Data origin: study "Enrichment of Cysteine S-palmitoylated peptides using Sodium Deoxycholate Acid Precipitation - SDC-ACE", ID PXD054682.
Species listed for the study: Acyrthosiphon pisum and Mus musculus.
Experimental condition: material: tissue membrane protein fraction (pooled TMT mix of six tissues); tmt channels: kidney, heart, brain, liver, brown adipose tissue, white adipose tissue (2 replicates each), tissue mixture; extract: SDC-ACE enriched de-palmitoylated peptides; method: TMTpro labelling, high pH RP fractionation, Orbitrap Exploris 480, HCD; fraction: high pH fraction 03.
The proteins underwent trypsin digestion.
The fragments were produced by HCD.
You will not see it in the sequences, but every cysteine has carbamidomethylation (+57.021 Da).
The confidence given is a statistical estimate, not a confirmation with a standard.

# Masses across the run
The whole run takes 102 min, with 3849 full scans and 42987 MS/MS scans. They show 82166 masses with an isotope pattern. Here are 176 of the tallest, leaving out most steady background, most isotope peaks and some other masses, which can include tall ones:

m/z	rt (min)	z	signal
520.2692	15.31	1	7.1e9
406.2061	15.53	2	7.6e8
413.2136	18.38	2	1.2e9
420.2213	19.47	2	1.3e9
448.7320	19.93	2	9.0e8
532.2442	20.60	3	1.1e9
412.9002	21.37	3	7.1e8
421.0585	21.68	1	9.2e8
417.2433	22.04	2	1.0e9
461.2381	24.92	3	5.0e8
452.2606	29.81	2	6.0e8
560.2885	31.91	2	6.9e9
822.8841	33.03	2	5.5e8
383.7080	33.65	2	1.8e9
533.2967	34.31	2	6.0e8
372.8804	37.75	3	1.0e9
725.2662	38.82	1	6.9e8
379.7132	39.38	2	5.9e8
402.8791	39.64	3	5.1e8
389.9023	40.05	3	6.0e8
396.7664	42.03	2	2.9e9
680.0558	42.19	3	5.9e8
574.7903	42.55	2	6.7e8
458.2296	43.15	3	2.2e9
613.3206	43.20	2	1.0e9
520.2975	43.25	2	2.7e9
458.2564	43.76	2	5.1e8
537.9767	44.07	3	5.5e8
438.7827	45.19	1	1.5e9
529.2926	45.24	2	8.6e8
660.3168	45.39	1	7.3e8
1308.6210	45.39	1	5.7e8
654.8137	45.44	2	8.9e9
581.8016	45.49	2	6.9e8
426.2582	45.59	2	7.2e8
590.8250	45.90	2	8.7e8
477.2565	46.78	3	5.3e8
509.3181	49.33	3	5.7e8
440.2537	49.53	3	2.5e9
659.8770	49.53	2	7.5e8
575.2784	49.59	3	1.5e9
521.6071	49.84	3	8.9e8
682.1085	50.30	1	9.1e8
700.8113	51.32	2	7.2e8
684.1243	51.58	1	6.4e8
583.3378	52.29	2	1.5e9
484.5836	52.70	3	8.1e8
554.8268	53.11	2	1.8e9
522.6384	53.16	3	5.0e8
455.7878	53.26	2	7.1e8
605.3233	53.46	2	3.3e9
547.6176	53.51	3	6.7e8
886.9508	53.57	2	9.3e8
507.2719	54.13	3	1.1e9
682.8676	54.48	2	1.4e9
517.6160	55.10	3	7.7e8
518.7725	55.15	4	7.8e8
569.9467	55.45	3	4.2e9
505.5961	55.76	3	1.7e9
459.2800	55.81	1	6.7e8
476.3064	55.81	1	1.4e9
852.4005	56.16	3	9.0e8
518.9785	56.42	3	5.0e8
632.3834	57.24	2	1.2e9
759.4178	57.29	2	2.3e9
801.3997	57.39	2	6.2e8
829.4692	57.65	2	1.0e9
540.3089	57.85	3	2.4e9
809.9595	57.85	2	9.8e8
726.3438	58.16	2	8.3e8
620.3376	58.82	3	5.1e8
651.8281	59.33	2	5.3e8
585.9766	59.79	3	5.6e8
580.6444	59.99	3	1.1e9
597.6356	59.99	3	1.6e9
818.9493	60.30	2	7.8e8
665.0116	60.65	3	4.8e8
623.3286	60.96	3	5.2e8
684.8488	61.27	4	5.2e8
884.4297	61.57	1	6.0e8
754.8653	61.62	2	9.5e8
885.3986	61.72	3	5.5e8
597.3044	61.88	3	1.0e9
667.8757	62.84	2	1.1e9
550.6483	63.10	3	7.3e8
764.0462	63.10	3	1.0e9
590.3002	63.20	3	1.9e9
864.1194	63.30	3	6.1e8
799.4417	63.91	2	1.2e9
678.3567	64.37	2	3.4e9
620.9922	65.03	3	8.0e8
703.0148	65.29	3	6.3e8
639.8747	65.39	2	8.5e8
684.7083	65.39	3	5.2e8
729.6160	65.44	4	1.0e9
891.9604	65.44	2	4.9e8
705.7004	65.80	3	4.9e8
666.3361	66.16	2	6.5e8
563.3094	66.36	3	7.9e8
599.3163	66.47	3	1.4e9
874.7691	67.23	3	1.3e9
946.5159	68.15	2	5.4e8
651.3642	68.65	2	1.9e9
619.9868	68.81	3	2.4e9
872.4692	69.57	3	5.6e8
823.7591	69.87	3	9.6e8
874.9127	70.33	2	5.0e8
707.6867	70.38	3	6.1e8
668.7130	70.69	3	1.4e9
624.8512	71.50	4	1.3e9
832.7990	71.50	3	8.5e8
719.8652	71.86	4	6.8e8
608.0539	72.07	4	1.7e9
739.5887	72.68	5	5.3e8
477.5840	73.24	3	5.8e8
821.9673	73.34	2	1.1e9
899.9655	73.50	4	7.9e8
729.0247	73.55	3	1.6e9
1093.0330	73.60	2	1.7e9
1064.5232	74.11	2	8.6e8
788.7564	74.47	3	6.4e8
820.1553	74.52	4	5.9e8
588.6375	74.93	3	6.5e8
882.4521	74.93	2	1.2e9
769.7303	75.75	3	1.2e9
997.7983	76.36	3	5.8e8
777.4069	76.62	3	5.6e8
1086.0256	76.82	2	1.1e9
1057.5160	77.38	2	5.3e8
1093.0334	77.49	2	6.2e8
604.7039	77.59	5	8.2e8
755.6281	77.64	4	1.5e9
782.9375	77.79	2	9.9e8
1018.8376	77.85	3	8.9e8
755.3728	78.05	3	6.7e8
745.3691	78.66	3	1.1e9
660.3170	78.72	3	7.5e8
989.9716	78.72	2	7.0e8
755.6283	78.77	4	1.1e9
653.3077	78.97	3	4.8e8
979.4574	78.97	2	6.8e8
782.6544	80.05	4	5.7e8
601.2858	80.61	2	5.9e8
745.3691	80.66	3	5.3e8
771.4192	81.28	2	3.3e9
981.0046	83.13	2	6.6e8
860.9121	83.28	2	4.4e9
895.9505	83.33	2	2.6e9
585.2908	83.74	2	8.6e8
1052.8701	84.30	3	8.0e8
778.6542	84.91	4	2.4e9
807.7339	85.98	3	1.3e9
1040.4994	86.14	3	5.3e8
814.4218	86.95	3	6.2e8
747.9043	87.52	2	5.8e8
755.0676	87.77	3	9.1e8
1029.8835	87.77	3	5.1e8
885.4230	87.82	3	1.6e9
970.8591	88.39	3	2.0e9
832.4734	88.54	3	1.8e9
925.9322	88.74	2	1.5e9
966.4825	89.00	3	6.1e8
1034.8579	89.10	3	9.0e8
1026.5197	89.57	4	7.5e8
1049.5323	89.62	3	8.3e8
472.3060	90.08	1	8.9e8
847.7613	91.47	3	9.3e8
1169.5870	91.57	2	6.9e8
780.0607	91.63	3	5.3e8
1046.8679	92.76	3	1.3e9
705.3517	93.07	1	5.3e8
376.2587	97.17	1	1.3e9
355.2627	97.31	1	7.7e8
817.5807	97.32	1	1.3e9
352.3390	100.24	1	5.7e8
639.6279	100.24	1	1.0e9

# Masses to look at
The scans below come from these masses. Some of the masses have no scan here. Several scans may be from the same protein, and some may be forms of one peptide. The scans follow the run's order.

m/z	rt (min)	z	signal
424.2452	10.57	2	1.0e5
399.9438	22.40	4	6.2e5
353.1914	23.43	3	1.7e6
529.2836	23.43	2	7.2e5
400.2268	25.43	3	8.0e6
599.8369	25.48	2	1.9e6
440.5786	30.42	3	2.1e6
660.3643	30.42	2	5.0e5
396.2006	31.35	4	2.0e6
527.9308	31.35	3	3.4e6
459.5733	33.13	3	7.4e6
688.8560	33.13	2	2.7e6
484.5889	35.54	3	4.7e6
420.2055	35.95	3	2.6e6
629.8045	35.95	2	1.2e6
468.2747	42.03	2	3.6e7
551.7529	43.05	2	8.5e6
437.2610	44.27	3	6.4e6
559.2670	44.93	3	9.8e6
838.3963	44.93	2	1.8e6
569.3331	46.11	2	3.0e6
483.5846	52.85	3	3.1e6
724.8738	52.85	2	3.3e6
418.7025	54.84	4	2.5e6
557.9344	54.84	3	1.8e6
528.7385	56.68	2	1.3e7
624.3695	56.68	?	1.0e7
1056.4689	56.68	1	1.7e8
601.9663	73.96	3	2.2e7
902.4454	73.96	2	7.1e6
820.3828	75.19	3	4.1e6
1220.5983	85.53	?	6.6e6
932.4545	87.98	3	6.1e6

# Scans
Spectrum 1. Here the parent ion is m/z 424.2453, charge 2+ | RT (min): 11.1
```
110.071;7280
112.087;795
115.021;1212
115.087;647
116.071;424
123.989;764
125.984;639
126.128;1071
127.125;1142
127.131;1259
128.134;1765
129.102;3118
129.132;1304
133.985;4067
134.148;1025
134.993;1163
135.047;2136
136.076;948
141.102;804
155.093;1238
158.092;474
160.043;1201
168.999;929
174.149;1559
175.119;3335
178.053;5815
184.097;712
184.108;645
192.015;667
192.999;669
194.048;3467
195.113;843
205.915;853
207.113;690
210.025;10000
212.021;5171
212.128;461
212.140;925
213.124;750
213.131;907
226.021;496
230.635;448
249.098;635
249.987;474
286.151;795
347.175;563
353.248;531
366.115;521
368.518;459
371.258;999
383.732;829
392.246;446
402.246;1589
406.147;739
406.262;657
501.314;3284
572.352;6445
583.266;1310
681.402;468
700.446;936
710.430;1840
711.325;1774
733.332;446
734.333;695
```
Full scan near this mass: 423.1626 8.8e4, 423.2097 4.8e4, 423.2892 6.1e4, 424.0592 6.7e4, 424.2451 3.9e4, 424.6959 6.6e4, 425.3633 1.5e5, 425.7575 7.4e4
Top candidate: M(ox)KAVVQR 0.90
Source protein: D-aminoacyl-tRNA deacylase 1 (Dtd1, Q9DD18)
Assignments: y1 175.119; y3 402.246; y4 501.314; y5 572.352; y6 700.446; b3 347.175; y1-NH3 158.092; y2-NH3 286.151; b2-CH4SO 212.140; precursor-CH4SO 2+ 392.246; immonium R-NH3 112.087

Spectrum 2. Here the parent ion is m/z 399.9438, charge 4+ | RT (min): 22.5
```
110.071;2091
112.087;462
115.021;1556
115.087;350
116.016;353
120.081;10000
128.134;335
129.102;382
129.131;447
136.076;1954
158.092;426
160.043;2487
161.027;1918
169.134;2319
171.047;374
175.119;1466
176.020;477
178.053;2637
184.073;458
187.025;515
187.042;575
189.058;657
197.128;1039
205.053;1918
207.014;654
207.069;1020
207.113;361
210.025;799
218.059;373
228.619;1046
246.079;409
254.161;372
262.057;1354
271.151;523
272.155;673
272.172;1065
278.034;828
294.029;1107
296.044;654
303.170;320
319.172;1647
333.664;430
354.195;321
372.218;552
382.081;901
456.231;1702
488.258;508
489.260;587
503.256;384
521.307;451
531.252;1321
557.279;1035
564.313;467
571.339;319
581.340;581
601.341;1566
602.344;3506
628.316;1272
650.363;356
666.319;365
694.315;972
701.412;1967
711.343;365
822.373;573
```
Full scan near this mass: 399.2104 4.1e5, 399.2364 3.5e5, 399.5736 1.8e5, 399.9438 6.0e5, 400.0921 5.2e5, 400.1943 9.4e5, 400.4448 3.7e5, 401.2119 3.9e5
Top candidate: FSGRTEYQATHGSR 0.90
Source protein: Band 4.1-like protein 4B (Epb41l4b, Q9JMC8)
Assignments: y1 175.119; y3 319.172; y4 456.231; y4 2+ 228.619; y5 557.279; y6 628.316; y1-NH3 158.092; a2 207.113; immonium H 110.071; immonium R-NH3 112.087; immonium F 120.081; immonium Y 136.076

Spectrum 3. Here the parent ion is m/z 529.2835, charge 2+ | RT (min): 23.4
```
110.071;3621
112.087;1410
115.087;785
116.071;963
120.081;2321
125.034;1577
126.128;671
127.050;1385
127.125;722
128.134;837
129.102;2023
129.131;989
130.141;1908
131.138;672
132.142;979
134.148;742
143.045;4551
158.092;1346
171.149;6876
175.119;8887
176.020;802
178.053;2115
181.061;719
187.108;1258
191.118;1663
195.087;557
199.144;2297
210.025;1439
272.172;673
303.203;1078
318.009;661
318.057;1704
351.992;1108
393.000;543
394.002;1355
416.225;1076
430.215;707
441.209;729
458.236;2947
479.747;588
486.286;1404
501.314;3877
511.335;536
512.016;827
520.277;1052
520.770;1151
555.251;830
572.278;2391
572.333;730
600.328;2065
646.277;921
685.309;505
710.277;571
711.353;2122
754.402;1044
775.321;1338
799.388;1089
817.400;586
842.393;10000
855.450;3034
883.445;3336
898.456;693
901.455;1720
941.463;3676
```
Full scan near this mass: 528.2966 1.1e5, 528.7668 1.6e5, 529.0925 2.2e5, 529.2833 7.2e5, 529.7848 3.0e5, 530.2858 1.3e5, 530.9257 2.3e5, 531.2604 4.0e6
Top candidate: VVMRNPGER 0.99
Source protein: Unconventional myosin-Ie (Myo1e, E9Q634)
Assignments: y1 175.119; y4 458.236; y5 572.278; y7 2+ 430.215; y8 2+ 479.747; b2 199.144; b4 486.286; b5 600.328; b7 754.402; b8 883.445; y1-NH3 158.092; y4-NH3 441.209; y5-NH3 555.251; y6-NH3 711.353; y7-NH3 842.393; y8-NH3 941.463; a2 171.149; a5 572.333; a8 855.450; precursor-H2O 2+ 520.277; precursor-NH3 2+ 520.770; immonium R-NH3 112.087

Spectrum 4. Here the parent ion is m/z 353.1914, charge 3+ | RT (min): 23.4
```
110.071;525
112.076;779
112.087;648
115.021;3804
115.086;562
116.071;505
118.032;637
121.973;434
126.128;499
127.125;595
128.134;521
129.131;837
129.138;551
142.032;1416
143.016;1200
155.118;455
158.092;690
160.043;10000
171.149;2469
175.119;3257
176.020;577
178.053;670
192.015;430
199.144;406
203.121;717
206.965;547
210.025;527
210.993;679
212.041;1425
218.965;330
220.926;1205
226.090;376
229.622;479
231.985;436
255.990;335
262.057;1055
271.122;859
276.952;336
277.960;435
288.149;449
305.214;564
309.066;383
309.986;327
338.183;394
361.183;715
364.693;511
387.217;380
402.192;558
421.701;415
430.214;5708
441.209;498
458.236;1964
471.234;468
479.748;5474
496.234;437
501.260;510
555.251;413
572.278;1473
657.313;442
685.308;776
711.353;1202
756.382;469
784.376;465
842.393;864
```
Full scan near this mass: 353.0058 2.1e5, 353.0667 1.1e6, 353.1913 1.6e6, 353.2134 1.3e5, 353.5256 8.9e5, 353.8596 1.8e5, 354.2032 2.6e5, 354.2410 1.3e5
The same neutral mass as scan 3, at another charge and at about the same time. Recurring here: scan 3's b2, y1, y4, y5, y7 2+ and y8 2+.
Top candidate: VVMRNPGER 0.99
Source protein: Unconventional myosin-Ie (Myo1e, E9Q634)
Assignments: y1 175.119; y3 361.183; y4 458.236; y4 2+ 229.622; y5 572.278; y6 2+ 364.693; y7 2+ 430.214; y8 2+ 479.748; b2 199.144; y1-NH3 158.092; y4-NH3 441.209; y5-NH3 555.251; y6-NH3 711.353; y7-NH3 842.393; y7-NH3 2+ 421.701; y8-NH3 2+ 471.234; a2 171.149; int VMR 387.217; int MRN 402.192; int VMRN 501.260; immonium R-NH3 112.087

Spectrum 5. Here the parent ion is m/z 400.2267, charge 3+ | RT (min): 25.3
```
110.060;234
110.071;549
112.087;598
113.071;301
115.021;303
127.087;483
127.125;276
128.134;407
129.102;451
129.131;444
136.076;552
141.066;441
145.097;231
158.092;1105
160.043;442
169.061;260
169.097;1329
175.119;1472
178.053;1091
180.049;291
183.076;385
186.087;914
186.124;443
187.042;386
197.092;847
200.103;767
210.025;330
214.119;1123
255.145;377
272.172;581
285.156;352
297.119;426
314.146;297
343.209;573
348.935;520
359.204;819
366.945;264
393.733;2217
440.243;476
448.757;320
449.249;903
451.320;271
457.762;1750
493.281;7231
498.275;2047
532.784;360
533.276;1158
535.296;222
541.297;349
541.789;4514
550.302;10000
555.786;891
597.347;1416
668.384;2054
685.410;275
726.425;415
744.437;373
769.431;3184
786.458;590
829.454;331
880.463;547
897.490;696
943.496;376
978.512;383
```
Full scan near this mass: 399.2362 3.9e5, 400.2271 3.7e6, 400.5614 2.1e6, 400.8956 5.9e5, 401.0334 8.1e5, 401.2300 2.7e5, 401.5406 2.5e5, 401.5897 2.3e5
Top candidate: VNAQTAVRSPR 0.99
Source protein: Myomesin 2 (Myom2, Q14BI5)
Assignments: y1 175.119; y2 272.172; y3 359.204; y6 685.410; y6 2+ 343.209; y7 786.458; y7 2+ 393.733; y8 2+ 457.762; y9 2+ 493.281; y10 2+ 550.302; b2 214.119; b3 285.156; y1-NH3 158.092; y2-NH3 255.145; y4-NH3 498.275; y5-NH3 597.347; y6-NH3 668.384; y7-NH3 769.431; y8-NH3 897.490; y8-H2O 2+ 448.757; y8-NH3 2+ 449.249; y10-H2O 2+ 541.297; y10-NH3 2+ 541.789; b2-NH3 197.092; a2 186.124; int NA 186.087; int AQ 200.103; int NAQ 314.146; immonium R-NH3 112.087

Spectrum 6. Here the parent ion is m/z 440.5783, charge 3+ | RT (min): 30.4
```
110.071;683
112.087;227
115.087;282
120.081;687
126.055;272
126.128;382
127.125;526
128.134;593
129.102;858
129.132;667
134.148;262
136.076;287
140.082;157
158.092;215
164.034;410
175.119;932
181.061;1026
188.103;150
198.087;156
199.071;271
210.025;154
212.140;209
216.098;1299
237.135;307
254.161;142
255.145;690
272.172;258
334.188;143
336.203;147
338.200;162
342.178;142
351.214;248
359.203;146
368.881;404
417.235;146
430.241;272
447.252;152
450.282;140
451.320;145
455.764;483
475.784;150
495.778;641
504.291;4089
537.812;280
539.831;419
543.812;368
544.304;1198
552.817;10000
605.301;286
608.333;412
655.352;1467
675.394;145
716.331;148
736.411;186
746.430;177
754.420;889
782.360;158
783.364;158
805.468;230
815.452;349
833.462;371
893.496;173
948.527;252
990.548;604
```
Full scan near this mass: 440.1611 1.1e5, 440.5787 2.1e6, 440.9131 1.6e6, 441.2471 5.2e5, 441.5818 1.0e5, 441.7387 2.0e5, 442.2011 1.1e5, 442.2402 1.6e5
Top candidate: SQPPRVPQASPR 0.99
Source protein: Kalirin (Kalrn, A2CG49)
Assignments: y1 175.119; y2 272.172; y3 359.203; y4 430.241; y6 655.352; y7 754.420; y8 2+ 455.764; y9 2+ 504.291; y10 2+ 552.817; y10 3+ 368.881; b2 216.098; y1-NH3 158.092; y2-H2O 254.161; y2-NH3 255.145; y3-NH3 342.178; y7-H2O 736.411; y8-NH3 893.496; y8-NH3 2+ 447.252; y9-NH3 990.548; y9-NH3 2+ 495.778; y10-H2O 2+ 543.812; y10-NH3 2+ 544.304; y11-NH3 2+ 608.333; b2-H2O 198.087; b2-NH3 199.071; a2 188.103; int PPR 351.214; int PPRV 450.282; int PPRVPQ 675.394; immonium R-NH3 112.087

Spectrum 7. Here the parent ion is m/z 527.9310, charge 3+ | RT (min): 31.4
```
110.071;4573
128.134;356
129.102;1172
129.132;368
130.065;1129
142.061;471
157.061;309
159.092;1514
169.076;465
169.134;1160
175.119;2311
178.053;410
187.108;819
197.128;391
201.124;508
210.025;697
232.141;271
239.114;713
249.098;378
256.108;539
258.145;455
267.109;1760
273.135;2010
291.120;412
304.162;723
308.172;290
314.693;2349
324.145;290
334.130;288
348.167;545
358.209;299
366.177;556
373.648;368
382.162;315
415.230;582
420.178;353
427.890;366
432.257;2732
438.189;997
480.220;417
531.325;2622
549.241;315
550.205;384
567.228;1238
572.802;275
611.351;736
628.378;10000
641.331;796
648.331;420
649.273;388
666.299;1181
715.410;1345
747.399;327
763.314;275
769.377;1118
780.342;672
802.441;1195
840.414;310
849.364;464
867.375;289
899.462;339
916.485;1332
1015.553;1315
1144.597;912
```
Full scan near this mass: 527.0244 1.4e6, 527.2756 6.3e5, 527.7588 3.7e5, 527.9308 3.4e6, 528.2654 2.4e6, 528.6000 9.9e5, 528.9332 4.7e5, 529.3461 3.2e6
Top candidate: NWHEVNSSPVKER 0.99
Source protein: Myomesin 2 (Myom2, Q14BI5)
Assignments: y1 175.119; y2 304.162; y3 432.257; y4 531.325; y5 628.378; y5 2+ 314.693; y6 715.410; y6 2+ 358.209; y7 802.441; y8 916.485; y9 1015.553; y10 1144.597; y10 2+ 572.802; y11 2+ 641.331; y11 3+ 427.890; b3 438.189; b4 567.228; b5 666.299; b6 780.342; b7 867.375; y3-NH3 415.230; y5-NH3 611.351; y8-NH3 899.462; b3-H2O 420.178; b4-NH3 550.205; b5-NH3 649.273; b6-NH3 763.314; b6-NH3 2+ 382.162; b7-H2O 849.364; a2 273.135; int PV-CO 169.134; int PV 197.128; int HE-CO 239.114; int HE-H2O 249.098; int KE 258.145; int HE 267.109; int WH 324.145; int HEV-H2O 348.167; int HEV 366.177; int HEVN 480.220; immonium H 110.071; immonium W 159.092

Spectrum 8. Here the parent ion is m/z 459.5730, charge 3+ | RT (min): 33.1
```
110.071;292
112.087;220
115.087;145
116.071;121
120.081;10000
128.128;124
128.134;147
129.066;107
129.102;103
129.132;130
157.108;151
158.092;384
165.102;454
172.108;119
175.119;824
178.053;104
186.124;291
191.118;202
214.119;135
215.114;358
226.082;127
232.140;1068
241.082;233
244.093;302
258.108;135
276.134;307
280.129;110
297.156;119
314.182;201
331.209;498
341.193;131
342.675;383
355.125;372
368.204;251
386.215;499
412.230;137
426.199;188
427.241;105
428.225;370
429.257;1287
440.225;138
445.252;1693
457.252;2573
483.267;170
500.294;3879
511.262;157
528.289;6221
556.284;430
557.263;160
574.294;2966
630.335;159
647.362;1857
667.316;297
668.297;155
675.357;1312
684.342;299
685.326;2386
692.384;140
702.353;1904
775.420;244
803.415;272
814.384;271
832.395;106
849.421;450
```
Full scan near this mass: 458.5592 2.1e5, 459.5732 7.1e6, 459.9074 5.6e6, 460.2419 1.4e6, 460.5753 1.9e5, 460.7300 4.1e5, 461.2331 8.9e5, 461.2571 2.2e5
Top candidate: RAASAAFQENVGR 0.99
Source protein: Tubulin-specific chaperone D (Tbcd, Q8BYA0)
Assignments: y1 175.119; y2 232.140; y3 331.209; y4 445.252; y5 574.294; y6 702.353; y7 849.421; b4 386.215; b5 457.252; b6 528.289; b7 675.357; b8 803.415; y1-H2O 157.108; y1-NH3 158.092; y2-NH3 215.114; y3-NH3 314.182; y4-H2O 427.241; y4-NH3 428.225; y5-H2O 556.284; y5-NH3 557.263; y6-H2O 684.342; y6-NH3 685.326; y6-H2O 2+ 342.675; y7-NH3 832.395; b4-H2O 368.204; b5-NH3 440.225; b6-NH3 511.262; a5 429.257; a6 500.294; a7 647.362; a8 775.420; int NV-CO 186.124; int NV 214.119; int EN-H2O 226.082; int EN 244.093; int QE 258.108; int FQ 276.134; immonium R-NH3 112.087; immonium F 120.081

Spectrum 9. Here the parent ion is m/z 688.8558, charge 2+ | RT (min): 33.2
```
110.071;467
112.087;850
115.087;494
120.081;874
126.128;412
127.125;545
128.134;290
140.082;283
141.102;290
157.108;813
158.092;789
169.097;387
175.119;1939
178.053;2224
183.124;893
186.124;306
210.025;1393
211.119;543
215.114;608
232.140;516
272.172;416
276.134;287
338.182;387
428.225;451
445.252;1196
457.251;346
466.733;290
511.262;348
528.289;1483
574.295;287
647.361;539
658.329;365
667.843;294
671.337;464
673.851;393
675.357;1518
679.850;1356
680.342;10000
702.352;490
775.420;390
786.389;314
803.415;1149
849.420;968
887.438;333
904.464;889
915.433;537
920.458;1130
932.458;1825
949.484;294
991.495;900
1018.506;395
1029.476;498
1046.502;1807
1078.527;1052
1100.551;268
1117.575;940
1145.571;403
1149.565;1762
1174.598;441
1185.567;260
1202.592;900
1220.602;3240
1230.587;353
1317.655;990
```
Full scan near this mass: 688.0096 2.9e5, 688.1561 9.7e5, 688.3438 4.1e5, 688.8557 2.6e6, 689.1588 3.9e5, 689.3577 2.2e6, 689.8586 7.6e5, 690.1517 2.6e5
The same neutral mass as scan 8, in a different charge state and at about the same time. Recurring here: that scan's b7, b8, y1, y2, y4, y5, y6 and y7.
Top candidate: RAASAAFQENVGR 0.99
Source protein: Tubulin-specific chaperone D (Tbcd, Q8BYA0)
Assignments: y1 175.119; y2 232.140; y4 445.252; y5 574.295; y6 702.352; y7 849.420; y8 920.458; y9 991.495; y10 1078.527; y11 1149.565; y12 1220.602; b5 457.251; b6 528.289; b7 675.357; b7 2+ 338.182; b8 803.415; b9 932.458; b9 2+ 466.733; b10 1046.502; b11 1145.571; b12 1202.592; y1-H2O 157.108; y1-NH3 158.092; y2-NH3 215.114; y4-NH3 428.225; b2-NH3 211.119; b6-NH3 511.262; b7-NH3 658.329; b8-NH3 786.389; b9-NH3 915.433; b10-NH3 1029.476; b12-NH3 1185.567; a7 647.361; a8 775.420; a9 904.464; a10 1018.506; a11 1117.575; a12 1174.598; precursor-H2O 2+ 679.850; precursor-NH3 2+ 680.342; int FQ 276.134; immonium R-NH3 112.087; immonium F 120.081

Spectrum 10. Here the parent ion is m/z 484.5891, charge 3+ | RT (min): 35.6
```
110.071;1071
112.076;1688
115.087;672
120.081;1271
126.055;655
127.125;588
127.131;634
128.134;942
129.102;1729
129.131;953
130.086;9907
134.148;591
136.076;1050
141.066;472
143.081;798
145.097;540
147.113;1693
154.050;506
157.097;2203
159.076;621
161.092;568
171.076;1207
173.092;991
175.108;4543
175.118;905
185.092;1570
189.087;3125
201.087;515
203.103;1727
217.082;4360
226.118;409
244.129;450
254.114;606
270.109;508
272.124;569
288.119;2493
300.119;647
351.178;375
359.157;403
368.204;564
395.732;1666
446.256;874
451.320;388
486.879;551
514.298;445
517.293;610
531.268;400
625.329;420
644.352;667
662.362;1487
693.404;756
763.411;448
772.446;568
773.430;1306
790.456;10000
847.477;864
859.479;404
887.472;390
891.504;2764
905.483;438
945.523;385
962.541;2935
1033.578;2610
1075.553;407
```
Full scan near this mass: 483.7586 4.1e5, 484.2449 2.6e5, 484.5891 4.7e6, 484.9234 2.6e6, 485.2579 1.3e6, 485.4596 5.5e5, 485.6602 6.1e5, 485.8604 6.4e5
Top candidate: TTSEAATPNRYLK 0.99
Source protein: Myomesin 2 (Myom2, Q14BI5)
Assignments: y1 147.113; y5 693.404; y6 790.456; y6 2+ 395.732; y7 891.504; y7 2+ 446.256; y8 962.541; y9 1033.578; y9 2+ 517.293; y11 2+ 625.329; b2 203.103; y1-H2O 129.102; y1-NH3 130.086; y6-NH3 773.430; y8-NH3 945.523; b2-H2O 185.092; b3-H2O 272.124; a2 175.108; int AA-CO 115.087; int AA 143.081; int AT-CO 145.097; int TS-CO 161.092; int TS-H2O 171.076; int AT 173.092; int TS 189.087; int EA 201.087; int SE 217.082; int AAT-H2O 226.118; int AAT 244.129; int SEA-H2O 270.109; int SEA 288.119; int SEAA 359.157; int PNR 368.204; int PNRY 531.268; int PNRYL 644.352; immonium Y 136.076

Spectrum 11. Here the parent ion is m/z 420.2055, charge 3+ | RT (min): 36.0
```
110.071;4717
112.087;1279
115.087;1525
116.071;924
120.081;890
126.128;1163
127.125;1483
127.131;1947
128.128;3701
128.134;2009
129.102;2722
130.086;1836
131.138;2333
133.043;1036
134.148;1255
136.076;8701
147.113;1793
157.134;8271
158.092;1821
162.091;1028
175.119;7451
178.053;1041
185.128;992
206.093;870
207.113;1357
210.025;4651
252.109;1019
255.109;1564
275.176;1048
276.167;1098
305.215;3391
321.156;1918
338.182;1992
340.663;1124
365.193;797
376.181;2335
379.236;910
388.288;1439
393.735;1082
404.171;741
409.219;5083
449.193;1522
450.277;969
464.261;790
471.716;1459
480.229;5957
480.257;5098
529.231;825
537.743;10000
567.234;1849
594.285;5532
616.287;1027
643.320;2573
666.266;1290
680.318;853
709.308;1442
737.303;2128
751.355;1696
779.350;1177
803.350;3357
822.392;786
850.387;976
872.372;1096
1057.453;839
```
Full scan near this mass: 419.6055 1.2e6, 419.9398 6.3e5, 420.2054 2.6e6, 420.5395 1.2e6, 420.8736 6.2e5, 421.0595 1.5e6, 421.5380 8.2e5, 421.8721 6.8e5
Top candidate: ALDRCYAAYR 0.99
Source protein: Hydroxymethylglutaryl-CoA synthase, mitochondrial (Hmgcs2, P54869)
Assignments: y1 175.119; y2 338.182; y3 409.219; y4 480.257; y5 643.320; y6 803.350; y7 2+ 480.229; y8 2+ 537.743; y9 2+ 594.285; b2 185.128; b5 616.287; b6 779.350; b7 850.387; y1-NH3 158.092; y2-NH3 321.156; y7-NH3 2+ 471.716; y8-NH3 1057.453; y8-NH3 2+ 529.231; a2 157.134; a6 751.355; a7 822.392; immonium R-NH3 112.087; immonium C(cam) 133.043; immonium Y 136.076

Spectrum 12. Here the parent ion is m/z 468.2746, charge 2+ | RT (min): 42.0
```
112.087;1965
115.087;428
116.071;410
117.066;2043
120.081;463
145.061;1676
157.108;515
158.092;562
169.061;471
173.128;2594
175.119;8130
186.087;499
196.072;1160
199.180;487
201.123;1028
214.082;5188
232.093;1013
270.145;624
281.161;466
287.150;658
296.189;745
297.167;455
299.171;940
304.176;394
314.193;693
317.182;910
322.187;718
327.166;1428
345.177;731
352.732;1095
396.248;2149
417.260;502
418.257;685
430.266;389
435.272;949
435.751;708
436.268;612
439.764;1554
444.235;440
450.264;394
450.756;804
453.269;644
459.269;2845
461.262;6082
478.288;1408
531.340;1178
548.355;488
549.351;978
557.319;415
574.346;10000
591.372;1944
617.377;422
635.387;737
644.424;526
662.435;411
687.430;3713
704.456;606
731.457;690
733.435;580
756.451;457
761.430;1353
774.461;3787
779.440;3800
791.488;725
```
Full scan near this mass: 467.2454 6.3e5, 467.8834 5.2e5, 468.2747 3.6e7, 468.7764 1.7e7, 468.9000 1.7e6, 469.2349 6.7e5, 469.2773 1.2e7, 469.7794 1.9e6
Top candidate: GSSLLFRR 0.99
Source protein: Mitochondrial carrier homolog 1 (Mtch1, Q791T5)
Assignments: y1 175.119; y3 478.288; y4 591.372; y4 2+ 296.189; y5 704.456; y5 2+ 352.732; y6 791.488; y6 2+ 396.248; y7 2+ 439.764; b2 145.061; b3 232.093; b4 345.177; b7 761.430; y1-H2O 157.108; y1-NH3 158.092; y2-NH3 314.193; y3-NH3 461.262; y4-NH3 574.346; y5-NH3 687.430; y6-NH3 774.461; b3-H2O 214.082; b4-H2O 327.166; a2 117.066; a4 317.182; a7 733.435; precursor-H2O 2+ 459.269; int SL-CO 173.128; int SL 201.123; int FR 304.176; int LFR 417.260; immonium R-NH3 112.087; immonium F 120.081

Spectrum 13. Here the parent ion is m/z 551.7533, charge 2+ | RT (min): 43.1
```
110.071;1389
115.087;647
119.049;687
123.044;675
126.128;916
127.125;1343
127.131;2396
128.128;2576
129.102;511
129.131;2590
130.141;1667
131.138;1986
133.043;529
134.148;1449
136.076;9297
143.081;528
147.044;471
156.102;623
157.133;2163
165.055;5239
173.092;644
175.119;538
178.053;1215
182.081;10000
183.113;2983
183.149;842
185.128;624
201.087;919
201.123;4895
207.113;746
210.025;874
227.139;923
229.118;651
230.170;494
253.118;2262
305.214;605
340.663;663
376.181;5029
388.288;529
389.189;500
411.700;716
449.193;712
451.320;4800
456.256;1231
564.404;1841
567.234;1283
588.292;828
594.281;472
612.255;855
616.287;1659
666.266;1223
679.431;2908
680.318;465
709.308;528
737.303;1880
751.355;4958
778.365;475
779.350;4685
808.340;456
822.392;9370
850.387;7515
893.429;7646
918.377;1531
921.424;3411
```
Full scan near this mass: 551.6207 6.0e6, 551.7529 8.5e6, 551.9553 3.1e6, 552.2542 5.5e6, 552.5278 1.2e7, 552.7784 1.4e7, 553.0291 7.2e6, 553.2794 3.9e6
Against scan 11, the neutral mass is about 156.10 Da lighter. Recurring here: that scan's b2, b5, b6 and b7. Shifted by that mass: scan 11's y2 to 182.081 (y1 here), y3 to 253.118 (y2 here).
Top candidate: ALDRCYAAY 0.99
Source protein: Hydroxymethylglutaryl-CoA synthase, mitochondrial (Hmgcs2, P54869)
Assignments: y1 182.081; y2 253.118; y7 918.377; b2 185.128; b4 456.256; b5 616.287; b6 779.350; b7 850.387; b8 921.424; a2 157.133; a5 588.292; a6 751.355; a7 822.392; a8 893.429; immonium C(cam) 133.043; immonium Y 136.076

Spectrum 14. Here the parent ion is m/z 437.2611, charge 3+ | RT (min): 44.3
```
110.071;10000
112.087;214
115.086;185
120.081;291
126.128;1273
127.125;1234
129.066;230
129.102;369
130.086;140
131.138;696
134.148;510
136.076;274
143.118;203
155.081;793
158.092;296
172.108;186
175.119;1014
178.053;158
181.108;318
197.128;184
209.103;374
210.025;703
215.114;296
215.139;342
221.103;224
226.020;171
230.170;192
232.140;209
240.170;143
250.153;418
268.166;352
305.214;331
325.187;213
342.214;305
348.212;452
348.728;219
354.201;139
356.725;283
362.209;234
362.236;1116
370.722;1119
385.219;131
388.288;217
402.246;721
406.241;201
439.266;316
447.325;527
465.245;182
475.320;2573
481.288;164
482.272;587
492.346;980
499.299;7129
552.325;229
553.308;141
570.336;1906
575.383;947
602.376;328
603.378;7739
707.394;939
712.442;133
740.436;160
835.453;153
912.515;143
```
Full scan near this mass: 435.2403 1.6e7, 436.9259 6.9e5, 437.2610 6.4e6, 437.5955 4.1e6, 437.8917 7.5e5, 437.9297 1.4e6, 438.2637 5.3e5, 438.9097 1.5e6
Top candidate: TRLQLQAVGPAR 0.90
Source protein: Mitochondrial basic amino acids transporter (Slc25a29, Q8BL03)
Assignments: y1 175.119; y3 2+ 172.108; y6 570.336; b4 499.299; b4 2+ 250.153; b6 740.436; b6 2+ 370.722; b7 2+ 406.241; y1-NH3 158.092; y6-NH3 553.308; b4-H2O 481.288; b4-NH3 482.272; b6-NH3 2+ 362.209; a6 712.442; int AVGP 325.187; immonium R-NH3 112.087

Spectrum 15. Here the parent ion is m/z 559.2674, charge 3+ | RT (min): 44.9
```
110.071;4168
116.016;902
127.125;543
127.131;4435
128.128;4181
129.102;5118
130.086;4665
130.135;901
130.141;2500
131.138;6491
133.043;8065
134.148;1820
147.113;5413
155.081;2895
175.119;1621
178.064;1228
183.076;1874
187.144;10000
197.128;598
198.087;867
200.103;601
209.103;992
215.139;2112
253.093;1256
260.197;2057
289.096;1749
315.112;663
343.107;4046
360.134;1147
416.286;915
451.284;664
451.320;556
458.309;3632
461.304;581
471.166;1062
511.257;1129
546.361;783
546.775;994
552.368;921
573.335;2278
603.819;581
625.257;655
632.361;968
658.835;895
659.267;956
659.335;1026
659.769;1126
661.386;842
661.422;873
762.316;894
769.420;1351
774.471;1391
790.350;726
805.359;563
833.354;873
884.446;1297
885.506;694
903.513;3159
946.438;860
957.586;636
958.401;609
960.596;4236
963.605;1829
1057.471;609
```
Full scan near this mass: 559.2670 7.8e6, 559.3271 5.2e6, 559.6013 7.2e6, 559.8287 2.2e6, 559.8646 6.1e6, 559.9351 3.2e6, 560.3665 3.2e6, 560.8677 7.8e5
Top candidate: (pyro)-QACQLAHDHTDGVIK 0.99
Source protein: Cytochrome P450, family 4, subfamily a, polypeptide 31 (Cyp4a31, F8WGU9)
Assignments: y1 147.113; y2 260.197; y4 416.286; y6 632.361; y7 769.420; y8 884.446; y9 2+ 511.257; y10 2+ 546.775; b2 183.076; b3 343.107; b4 471.166; b12 2+ 659.267; y1-H2O 129.102; y1-NH3 130.086; y12-NH3 2+ 658.835; a2 155.081; a3 315.112; int ACQ 360.134; immonium H 110.071; immonium C(cam) 133.043; y12-NH3 2+ 13C 659.335; b12 2+ 13C 659.769

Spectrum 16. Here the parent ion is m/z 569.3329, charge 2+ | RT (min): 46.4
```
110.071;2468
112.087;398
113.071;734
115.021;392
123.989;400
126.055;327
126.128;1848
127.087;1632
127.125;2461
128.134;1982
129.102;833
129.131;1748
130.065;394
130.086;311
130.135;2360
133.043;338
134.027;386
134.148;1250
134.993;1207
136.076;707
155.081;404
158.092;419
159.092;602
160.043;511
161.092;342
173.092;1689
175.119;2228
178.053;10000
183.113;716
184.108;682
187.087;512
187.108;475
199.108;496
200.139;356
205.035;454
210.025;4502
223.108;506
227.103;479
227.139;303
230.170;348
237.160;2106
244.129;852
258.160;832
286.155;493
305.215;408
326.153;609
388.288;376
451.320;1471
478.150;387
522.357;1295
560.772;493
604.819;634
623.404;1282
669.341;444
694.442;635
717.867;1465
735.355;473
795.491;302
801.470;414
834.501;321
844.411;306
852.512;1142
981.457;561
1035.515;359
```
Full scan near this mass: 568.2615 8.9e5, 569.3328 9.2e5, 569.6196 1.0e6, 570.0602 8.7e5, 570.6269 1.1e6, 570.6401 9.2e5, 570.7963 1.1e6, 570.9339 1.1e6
Top candidate: no confident match

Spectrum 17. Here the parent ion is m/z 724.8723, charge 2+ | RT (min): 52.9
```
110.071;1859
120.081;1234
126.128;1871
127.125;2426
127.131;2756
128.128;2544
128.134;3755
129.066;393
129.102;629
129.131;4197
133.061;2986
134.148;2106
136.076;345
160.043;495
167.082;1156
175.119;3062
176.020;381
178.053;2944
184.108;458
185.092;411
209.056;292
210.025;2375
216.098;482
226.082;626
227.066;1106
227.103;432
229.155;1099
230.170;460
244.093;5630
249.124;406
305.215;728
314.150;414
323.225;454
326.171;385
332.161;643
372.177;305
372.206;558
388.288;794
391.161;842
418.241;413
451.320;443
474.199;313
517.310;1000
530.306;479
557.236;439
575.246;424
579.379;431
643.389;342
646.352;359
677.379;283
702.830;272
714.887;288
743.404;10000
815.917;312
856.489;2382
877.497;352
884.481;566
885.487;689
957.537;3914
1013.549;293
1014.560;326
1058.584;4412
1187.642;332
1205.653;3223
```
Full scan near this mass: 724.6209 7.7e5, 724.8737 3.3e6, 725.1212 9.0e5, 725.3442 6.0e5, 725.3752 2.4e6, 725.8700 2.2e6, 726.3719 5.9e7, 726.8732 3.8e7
Top candidate: DQFTTLPEVKDR 0.99
Source protein: Uricase (Uox, P25688)
Assignments: y1 175.119; y3 418.241; y4 517.310; y5 646.352; y6 743.404; y6 2+ 372.206; y7 856.489; y8 957.537; y9 1058.584; y10 1205.653; b2 244.093; b3 391.161; y10-H2O 1187.642; b2-H2O 226.082; b2-NH3 227.066; b4-H2O 474.199; b5-H2O 575.246; a2 216.098; int PE 227.103; int FT 249.124; int PEV 326.171; immonium F 120.081

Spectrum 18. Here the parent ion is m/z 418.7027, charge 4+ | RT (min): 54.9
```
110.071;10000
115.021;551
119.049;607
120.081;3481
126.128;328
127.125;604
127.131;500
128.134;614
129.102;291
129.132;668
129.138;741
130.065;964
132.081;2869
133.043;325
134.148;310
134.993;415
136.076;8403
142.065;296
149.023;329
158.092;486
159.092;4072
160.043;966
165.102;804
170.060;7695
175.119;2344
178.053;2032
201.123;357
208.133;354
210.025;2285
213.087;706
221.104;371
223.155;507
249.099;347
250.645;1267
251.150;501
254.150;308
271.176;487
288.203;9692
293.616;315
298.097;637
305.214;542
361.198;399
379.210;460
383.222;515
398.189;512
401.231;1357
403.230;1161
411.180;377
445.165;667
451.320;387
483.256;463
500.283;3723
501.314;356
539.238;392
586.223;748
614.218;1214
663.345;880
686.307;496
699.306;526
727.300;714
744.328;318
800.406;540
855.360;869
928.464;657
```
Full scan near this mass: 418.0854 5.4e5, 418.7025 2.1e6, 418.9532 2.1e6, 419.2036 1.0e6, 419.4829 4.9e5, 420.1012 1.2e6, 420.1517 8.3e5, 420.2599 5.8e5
Top candidate: WFCHIQHYPDIR 0.99
Source protein: Eukaryotic translation elongation factor 1 epsilon-1 (Eef1e1, Q9D1M4)
Assignments: y1 175.119; y2 288.203; y3 403.230; y4 500.283; y4 2+ 250.645; y5 663.345; y6 800.406; y7 928.464; b5 744.328; y1-NH3 158.092; y2-NH3 271.176; y4-NH3 483.256; b6-NH3 855.360; int PD 213.087; int HI-CO 223.155; int HI 251.150; int CH 298.097; int HIQ 379.210; int CHI 411.180; int FCH 445.165; int CHIQ 539.238; immonium H 110.071; immonium F 120.081; immonium C(cam) 133.043; immonium Y 136.076; immonium W 159.092

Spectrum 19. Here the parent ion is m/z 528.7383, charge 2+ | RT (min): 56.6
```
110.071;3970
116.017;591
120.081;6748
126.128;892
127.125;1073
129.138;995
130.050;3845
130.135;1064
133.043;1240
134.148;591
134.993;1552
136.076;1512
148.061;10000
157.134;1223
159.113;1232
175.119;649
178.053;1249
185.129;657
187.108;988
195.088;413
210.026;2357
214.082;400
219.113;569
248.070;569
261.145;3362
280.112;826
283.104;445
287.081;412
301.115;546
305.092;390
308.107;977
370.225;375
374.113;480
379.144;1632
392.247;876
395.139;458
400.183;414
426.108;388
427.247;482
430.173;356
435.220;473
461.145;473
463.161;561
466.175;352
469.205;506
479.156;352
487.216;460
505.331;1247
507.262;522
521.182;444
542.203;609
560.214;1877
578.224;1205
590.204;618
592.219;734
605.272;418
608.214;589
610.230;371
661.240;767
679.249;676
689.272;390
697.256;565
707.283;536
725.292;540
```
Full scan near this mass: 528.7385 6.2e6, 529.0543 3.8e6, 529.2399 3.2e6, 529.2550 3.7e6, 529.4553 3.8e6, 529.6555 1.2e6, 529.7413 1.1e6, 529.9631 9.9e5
Top candidate: VSSGSCFALE 0.98
Source protein: Mitochondrial carrier homolog 1 (Mtch1, Q791T5)
Assignments: y1 148.061; y2 261.145; b2 187.108; b6 578.224; b7 725.292; y1-H2O 130.050; b5-H2O 400.183; b6-H2O 560.214; b7-H2O 707.283; a2 159.113; int AL-CO 157.134; int AL 185.129; int FA 219.113; int SC 248.070; int CF-CO 280.112; int GSC-H2O 287.081; int GSC 305.092; int CF 308.107; int CFA 379.144; int SCF 395.139; int SCFA 466.175; immonium F 120.081; immonium C(cam) 133.043

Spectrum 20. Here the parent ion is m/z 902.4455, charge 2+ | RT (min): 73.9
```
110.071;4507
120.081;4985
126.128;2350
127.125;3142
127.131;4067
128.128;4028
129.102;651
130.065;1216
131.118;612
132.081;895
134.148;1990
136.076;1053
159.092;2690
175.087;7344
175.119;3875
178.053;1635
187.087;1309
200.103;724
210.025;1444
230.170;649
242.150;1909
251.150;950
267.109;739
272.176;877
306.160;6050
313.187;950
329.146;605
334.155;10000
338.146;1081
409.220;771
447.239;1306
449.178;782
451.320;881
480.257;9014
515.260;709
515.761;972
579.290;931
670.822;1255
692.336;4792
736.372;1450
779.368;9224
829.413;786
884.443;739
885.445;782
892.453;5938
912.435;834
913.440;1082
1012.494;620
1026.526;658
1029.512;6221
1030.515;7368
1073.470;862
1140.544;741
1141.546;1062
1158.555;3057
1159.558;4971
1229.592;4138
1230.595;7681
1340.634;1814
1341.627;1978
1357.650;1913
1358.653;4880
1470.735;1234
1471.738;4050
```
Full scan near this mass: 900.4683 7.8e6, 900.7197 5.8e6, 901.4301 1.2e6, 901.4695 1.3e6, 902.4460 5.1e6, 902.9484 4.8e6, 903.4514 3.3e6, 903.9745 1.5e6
Top candidate: FWLQAEHLSPDASFR 0.99
Source protein: Myomesin 2 (Myom2, Q14BI5)
Assignments: y1 175.119; y3 409.220; y4 480.257; y6 692.336; y7 779.368; y8 892.453; y9 1029.512; y9 2+ 515.260; y10 1158.555; y11 1229.592; y12 1357.650; y13 1470.735; b2 334.155; b3 447.239; b7 912.435; y9-NH3 1012.494; y10-H2O 1140.544; y12-NH3 1340.634; y12-NH3 2+ 670.822; a2 306.160; a7 884.443; int QA 200.103; int LQ 242.150; int HL 251.150; int EH 267.109; int LQA 313.187; int QAE 329.146; int AEH 338.146; immonium H 110.071; immonium F 120.081; immonium W 159.092; a7 13C 885.445; y9 13C 1030.515; y12-NH3 13C 1341.627

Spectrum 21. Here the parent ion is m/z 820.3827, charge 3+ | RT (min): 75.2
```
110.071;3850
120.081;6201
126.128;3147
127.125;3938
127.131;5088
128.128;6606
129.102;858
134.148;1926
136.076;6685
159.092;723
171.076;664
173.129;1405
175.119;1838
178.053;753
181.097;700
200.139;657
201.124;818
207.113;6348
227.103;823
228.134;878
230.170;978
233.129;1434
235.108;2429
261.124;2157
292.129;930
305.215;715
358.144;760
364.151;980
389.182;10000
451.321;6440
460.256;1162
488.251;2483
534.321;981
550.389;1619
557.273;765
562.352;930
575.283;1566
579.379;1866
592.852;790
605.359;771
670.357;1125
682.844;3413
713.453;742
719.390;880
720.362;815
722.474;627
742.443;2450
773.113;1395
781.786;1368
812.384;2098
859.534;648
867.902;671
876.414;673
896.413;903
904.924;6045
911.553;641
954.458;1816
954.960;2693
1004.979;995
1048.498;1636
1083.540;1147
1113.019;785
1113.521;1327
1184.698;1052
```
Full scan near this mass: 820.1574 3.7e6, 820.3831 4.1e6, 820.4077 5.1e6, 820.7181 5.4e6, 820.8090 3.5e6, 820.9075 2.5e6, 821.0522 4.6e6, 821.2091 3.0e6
Top candidate: SFESTVGQGSDTYSYIFRVCR 0.90
Source protein: Cation-dependent mannose-6-phosphate receptor (M6pr, P24668)
Assignments: y1 175.119; y10 2+ 682.844; y13 2+ 812.384; y14 2+ 876.414; y15 2+ 904.924; y16 2+ 954.458; y17 2+ 1004.979; y18 2+ 1048.498; y19 2+ 1113.019; b2 235.108; b3 364.151; y5-NH3 720.362; y8-NH3 1083.540; y14-NH3 2+ 867.902; y15-NH3 2+ 896.413; a2 207.113; immonium F 120.081; immonium Y 136.076; y16 2+ 13C 954.960; y19 2+ 13C 1113.521

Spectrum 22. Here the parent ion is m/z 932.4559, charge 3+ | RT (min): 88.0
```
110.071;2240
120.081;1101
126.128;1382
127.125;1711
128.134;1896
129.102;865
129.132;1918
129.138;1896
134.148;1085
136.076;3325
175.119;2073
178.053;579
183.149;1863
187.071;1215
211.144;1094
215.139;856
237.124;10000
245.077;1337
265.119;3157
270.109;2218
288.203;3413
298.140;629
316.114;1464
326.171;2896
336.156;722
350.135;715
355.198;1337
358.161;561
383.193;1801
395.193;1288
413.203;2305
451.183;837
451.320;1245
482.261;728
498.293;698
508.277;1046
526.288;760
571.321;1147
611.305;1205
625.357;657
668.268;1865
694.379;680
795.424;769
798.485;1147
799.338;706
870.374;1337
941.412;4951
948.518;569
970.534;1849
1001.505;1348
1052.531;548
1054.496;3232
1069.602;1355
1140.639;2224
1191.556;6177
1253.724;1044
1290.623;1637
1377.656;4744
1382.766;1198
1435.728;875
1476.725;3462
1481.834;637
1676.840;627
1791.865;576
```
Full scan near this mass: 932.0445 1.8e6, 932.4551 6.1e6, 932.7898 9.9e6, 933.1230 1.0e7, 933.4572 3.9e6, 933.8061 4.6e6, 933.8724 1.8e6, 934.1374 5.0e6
Top candidate: TYADELTPIDSIVSVHIAANW(diox)YER 0.85
Source protein: NADH dehydrogenase [ubiquinone] iron-sulfur protein 3, mitochondrial (Ndufs3, Q9DCT2)
Assignments: y1 175.119; y5 799.338; y6 870.374; y7 941.412; y8 1054.496; y9 1191.556; y10 1290.623; y11 1377.656; y12 1476.725; y14 1676.840; y15 1791.865; y17 2+ 1001.505; b2 265.119; b3 336.156; b4 451.183; y4-NH3 668.268; a2 237.124; int PI-CO 183.149; int AD 187.071; int PI 211.144; int LT 215.139; int DE 245.077; int ADE 316.114; int PID 326.171; int YAD 350.135; int DEL 358.161; int PIDS 413.203; int PIDSI 526.288; int PIDSIV 625.357; immonium H 110.071; immonium Y 136.076

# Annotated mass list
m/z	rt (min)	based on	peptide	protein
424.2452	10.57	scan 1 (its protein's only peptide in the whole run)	M(ox)KAVVQR	Dtd1 (rests on one peptide)
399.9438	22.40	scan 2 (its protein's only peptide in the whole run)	FSGRTEYQATHGSR	Epb41l4b (rests on one peptide)
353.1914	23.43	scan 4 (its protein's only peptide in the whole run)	VVMRNPGER	Myo1e (rests on one peptide)
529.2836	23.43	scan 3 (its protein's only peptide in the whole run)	VVMRNPGER	Myo1e (rests on one peptide)
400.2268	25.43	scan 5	VNAQTAVRSPR	Myom2
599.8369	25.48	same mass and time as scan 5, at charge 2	VNAQTAVRSPR	Myom2
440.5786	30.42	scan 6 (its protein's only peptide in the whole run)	SQPPRVPQASPR	Kalrn (rests on one peptide)
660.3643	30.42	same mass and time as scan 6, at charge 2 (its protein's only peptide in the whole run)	SQPPRVPQASPR	Kalrn (rests on one peptide)
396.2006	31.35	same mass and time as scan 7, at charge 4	NWHEVNSSPVKER	Myom2
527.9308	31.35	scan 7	NWHEVNSSPVKER	Myom2
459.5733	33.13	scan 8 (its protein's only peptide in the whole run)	RAASAAFQENVGR	Tbcd (rests on one peptide)
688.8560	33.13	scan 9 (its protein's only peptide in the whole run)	RAASAAFQENVGR	Tbcd (rests on one peptide)
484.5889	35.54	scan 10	TTSEAATPNRYLK	Myom2
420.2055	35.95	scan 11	ALDRCYAAYR	Hmgcs2
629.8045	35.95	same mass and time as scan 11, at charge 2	ALDRCYAAYR	Hmgcs2
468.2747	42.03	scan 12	GSSLLFRR	Mtch1
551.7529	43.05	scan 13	ALDRCYAAY	Hmgcs2
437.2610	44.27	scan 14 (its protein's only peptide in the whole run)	TRLQLQAVGPAR	Slc25a29 (rests on one peptide)
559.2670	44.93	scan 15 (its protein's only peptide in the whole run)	(pyro)-QACQLAHDHTDGVIK	Cyp4a31 (rests on one peptide)
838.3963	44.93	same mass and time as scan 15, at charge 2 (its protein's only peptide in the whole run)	(pyro)-QACQLAHDHTDGVIK	Cyp4a31 (rests on one peptide)
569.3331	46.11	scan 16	no label	-
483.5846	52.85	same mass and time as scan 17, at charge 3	DQFTTLPEVKDR	Uox
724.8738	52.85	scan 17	DQFTTLPEVKDR	Uox
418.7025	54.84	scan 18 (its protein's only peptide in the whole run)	WFCHIQHYPDIR	Eef1e1 (rests on one peptide)
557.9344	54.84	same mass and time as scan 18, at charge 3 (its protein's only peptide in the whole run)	WFCHIQHYPDIR	Eef1e1 (rests on one peptide)
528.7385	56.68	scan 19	VSSGSCFALE	Mtch1
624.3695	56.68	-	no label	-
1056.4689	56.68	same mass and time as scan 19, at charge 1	VSSGSCFALE	Mtch1
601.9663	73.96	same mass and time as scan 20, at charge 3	FWLQAEHLSPDASFR	Myom2
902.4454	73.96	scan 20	FWLQAEHLSPDASFR	Myom2
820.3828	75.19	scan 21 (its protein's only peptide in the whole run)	SFESTVGQGSDTYSYIFRVCR	M6pr (rests on one peptide)
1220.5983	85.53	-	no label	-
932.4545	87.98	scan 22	TYADELTPIDSIVSVHIAANW(diox)YER	Ndufs3

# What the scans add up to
- Scans 5, 7, 10 and 20: 4 peptides of Myomesin 2 (Myom2, Q14BI5). These scans cover residues 559-569, 756-768, 861-873 and 1034-1048 of its 1463 residues.
- Scans 11 and 13: 2 peptides of Hydroxymethylglutaryl-CoA synthase, mitochondrial (Hmgcs2, P54869). These scans cover residues 265-274 of its 508 residues.
- Scans 12 and 19: 2 peptides of Mitochondrial carrier homolog 1 (Mtch1, Q791T5). These scans cover residues 372-389 of its 389 residues.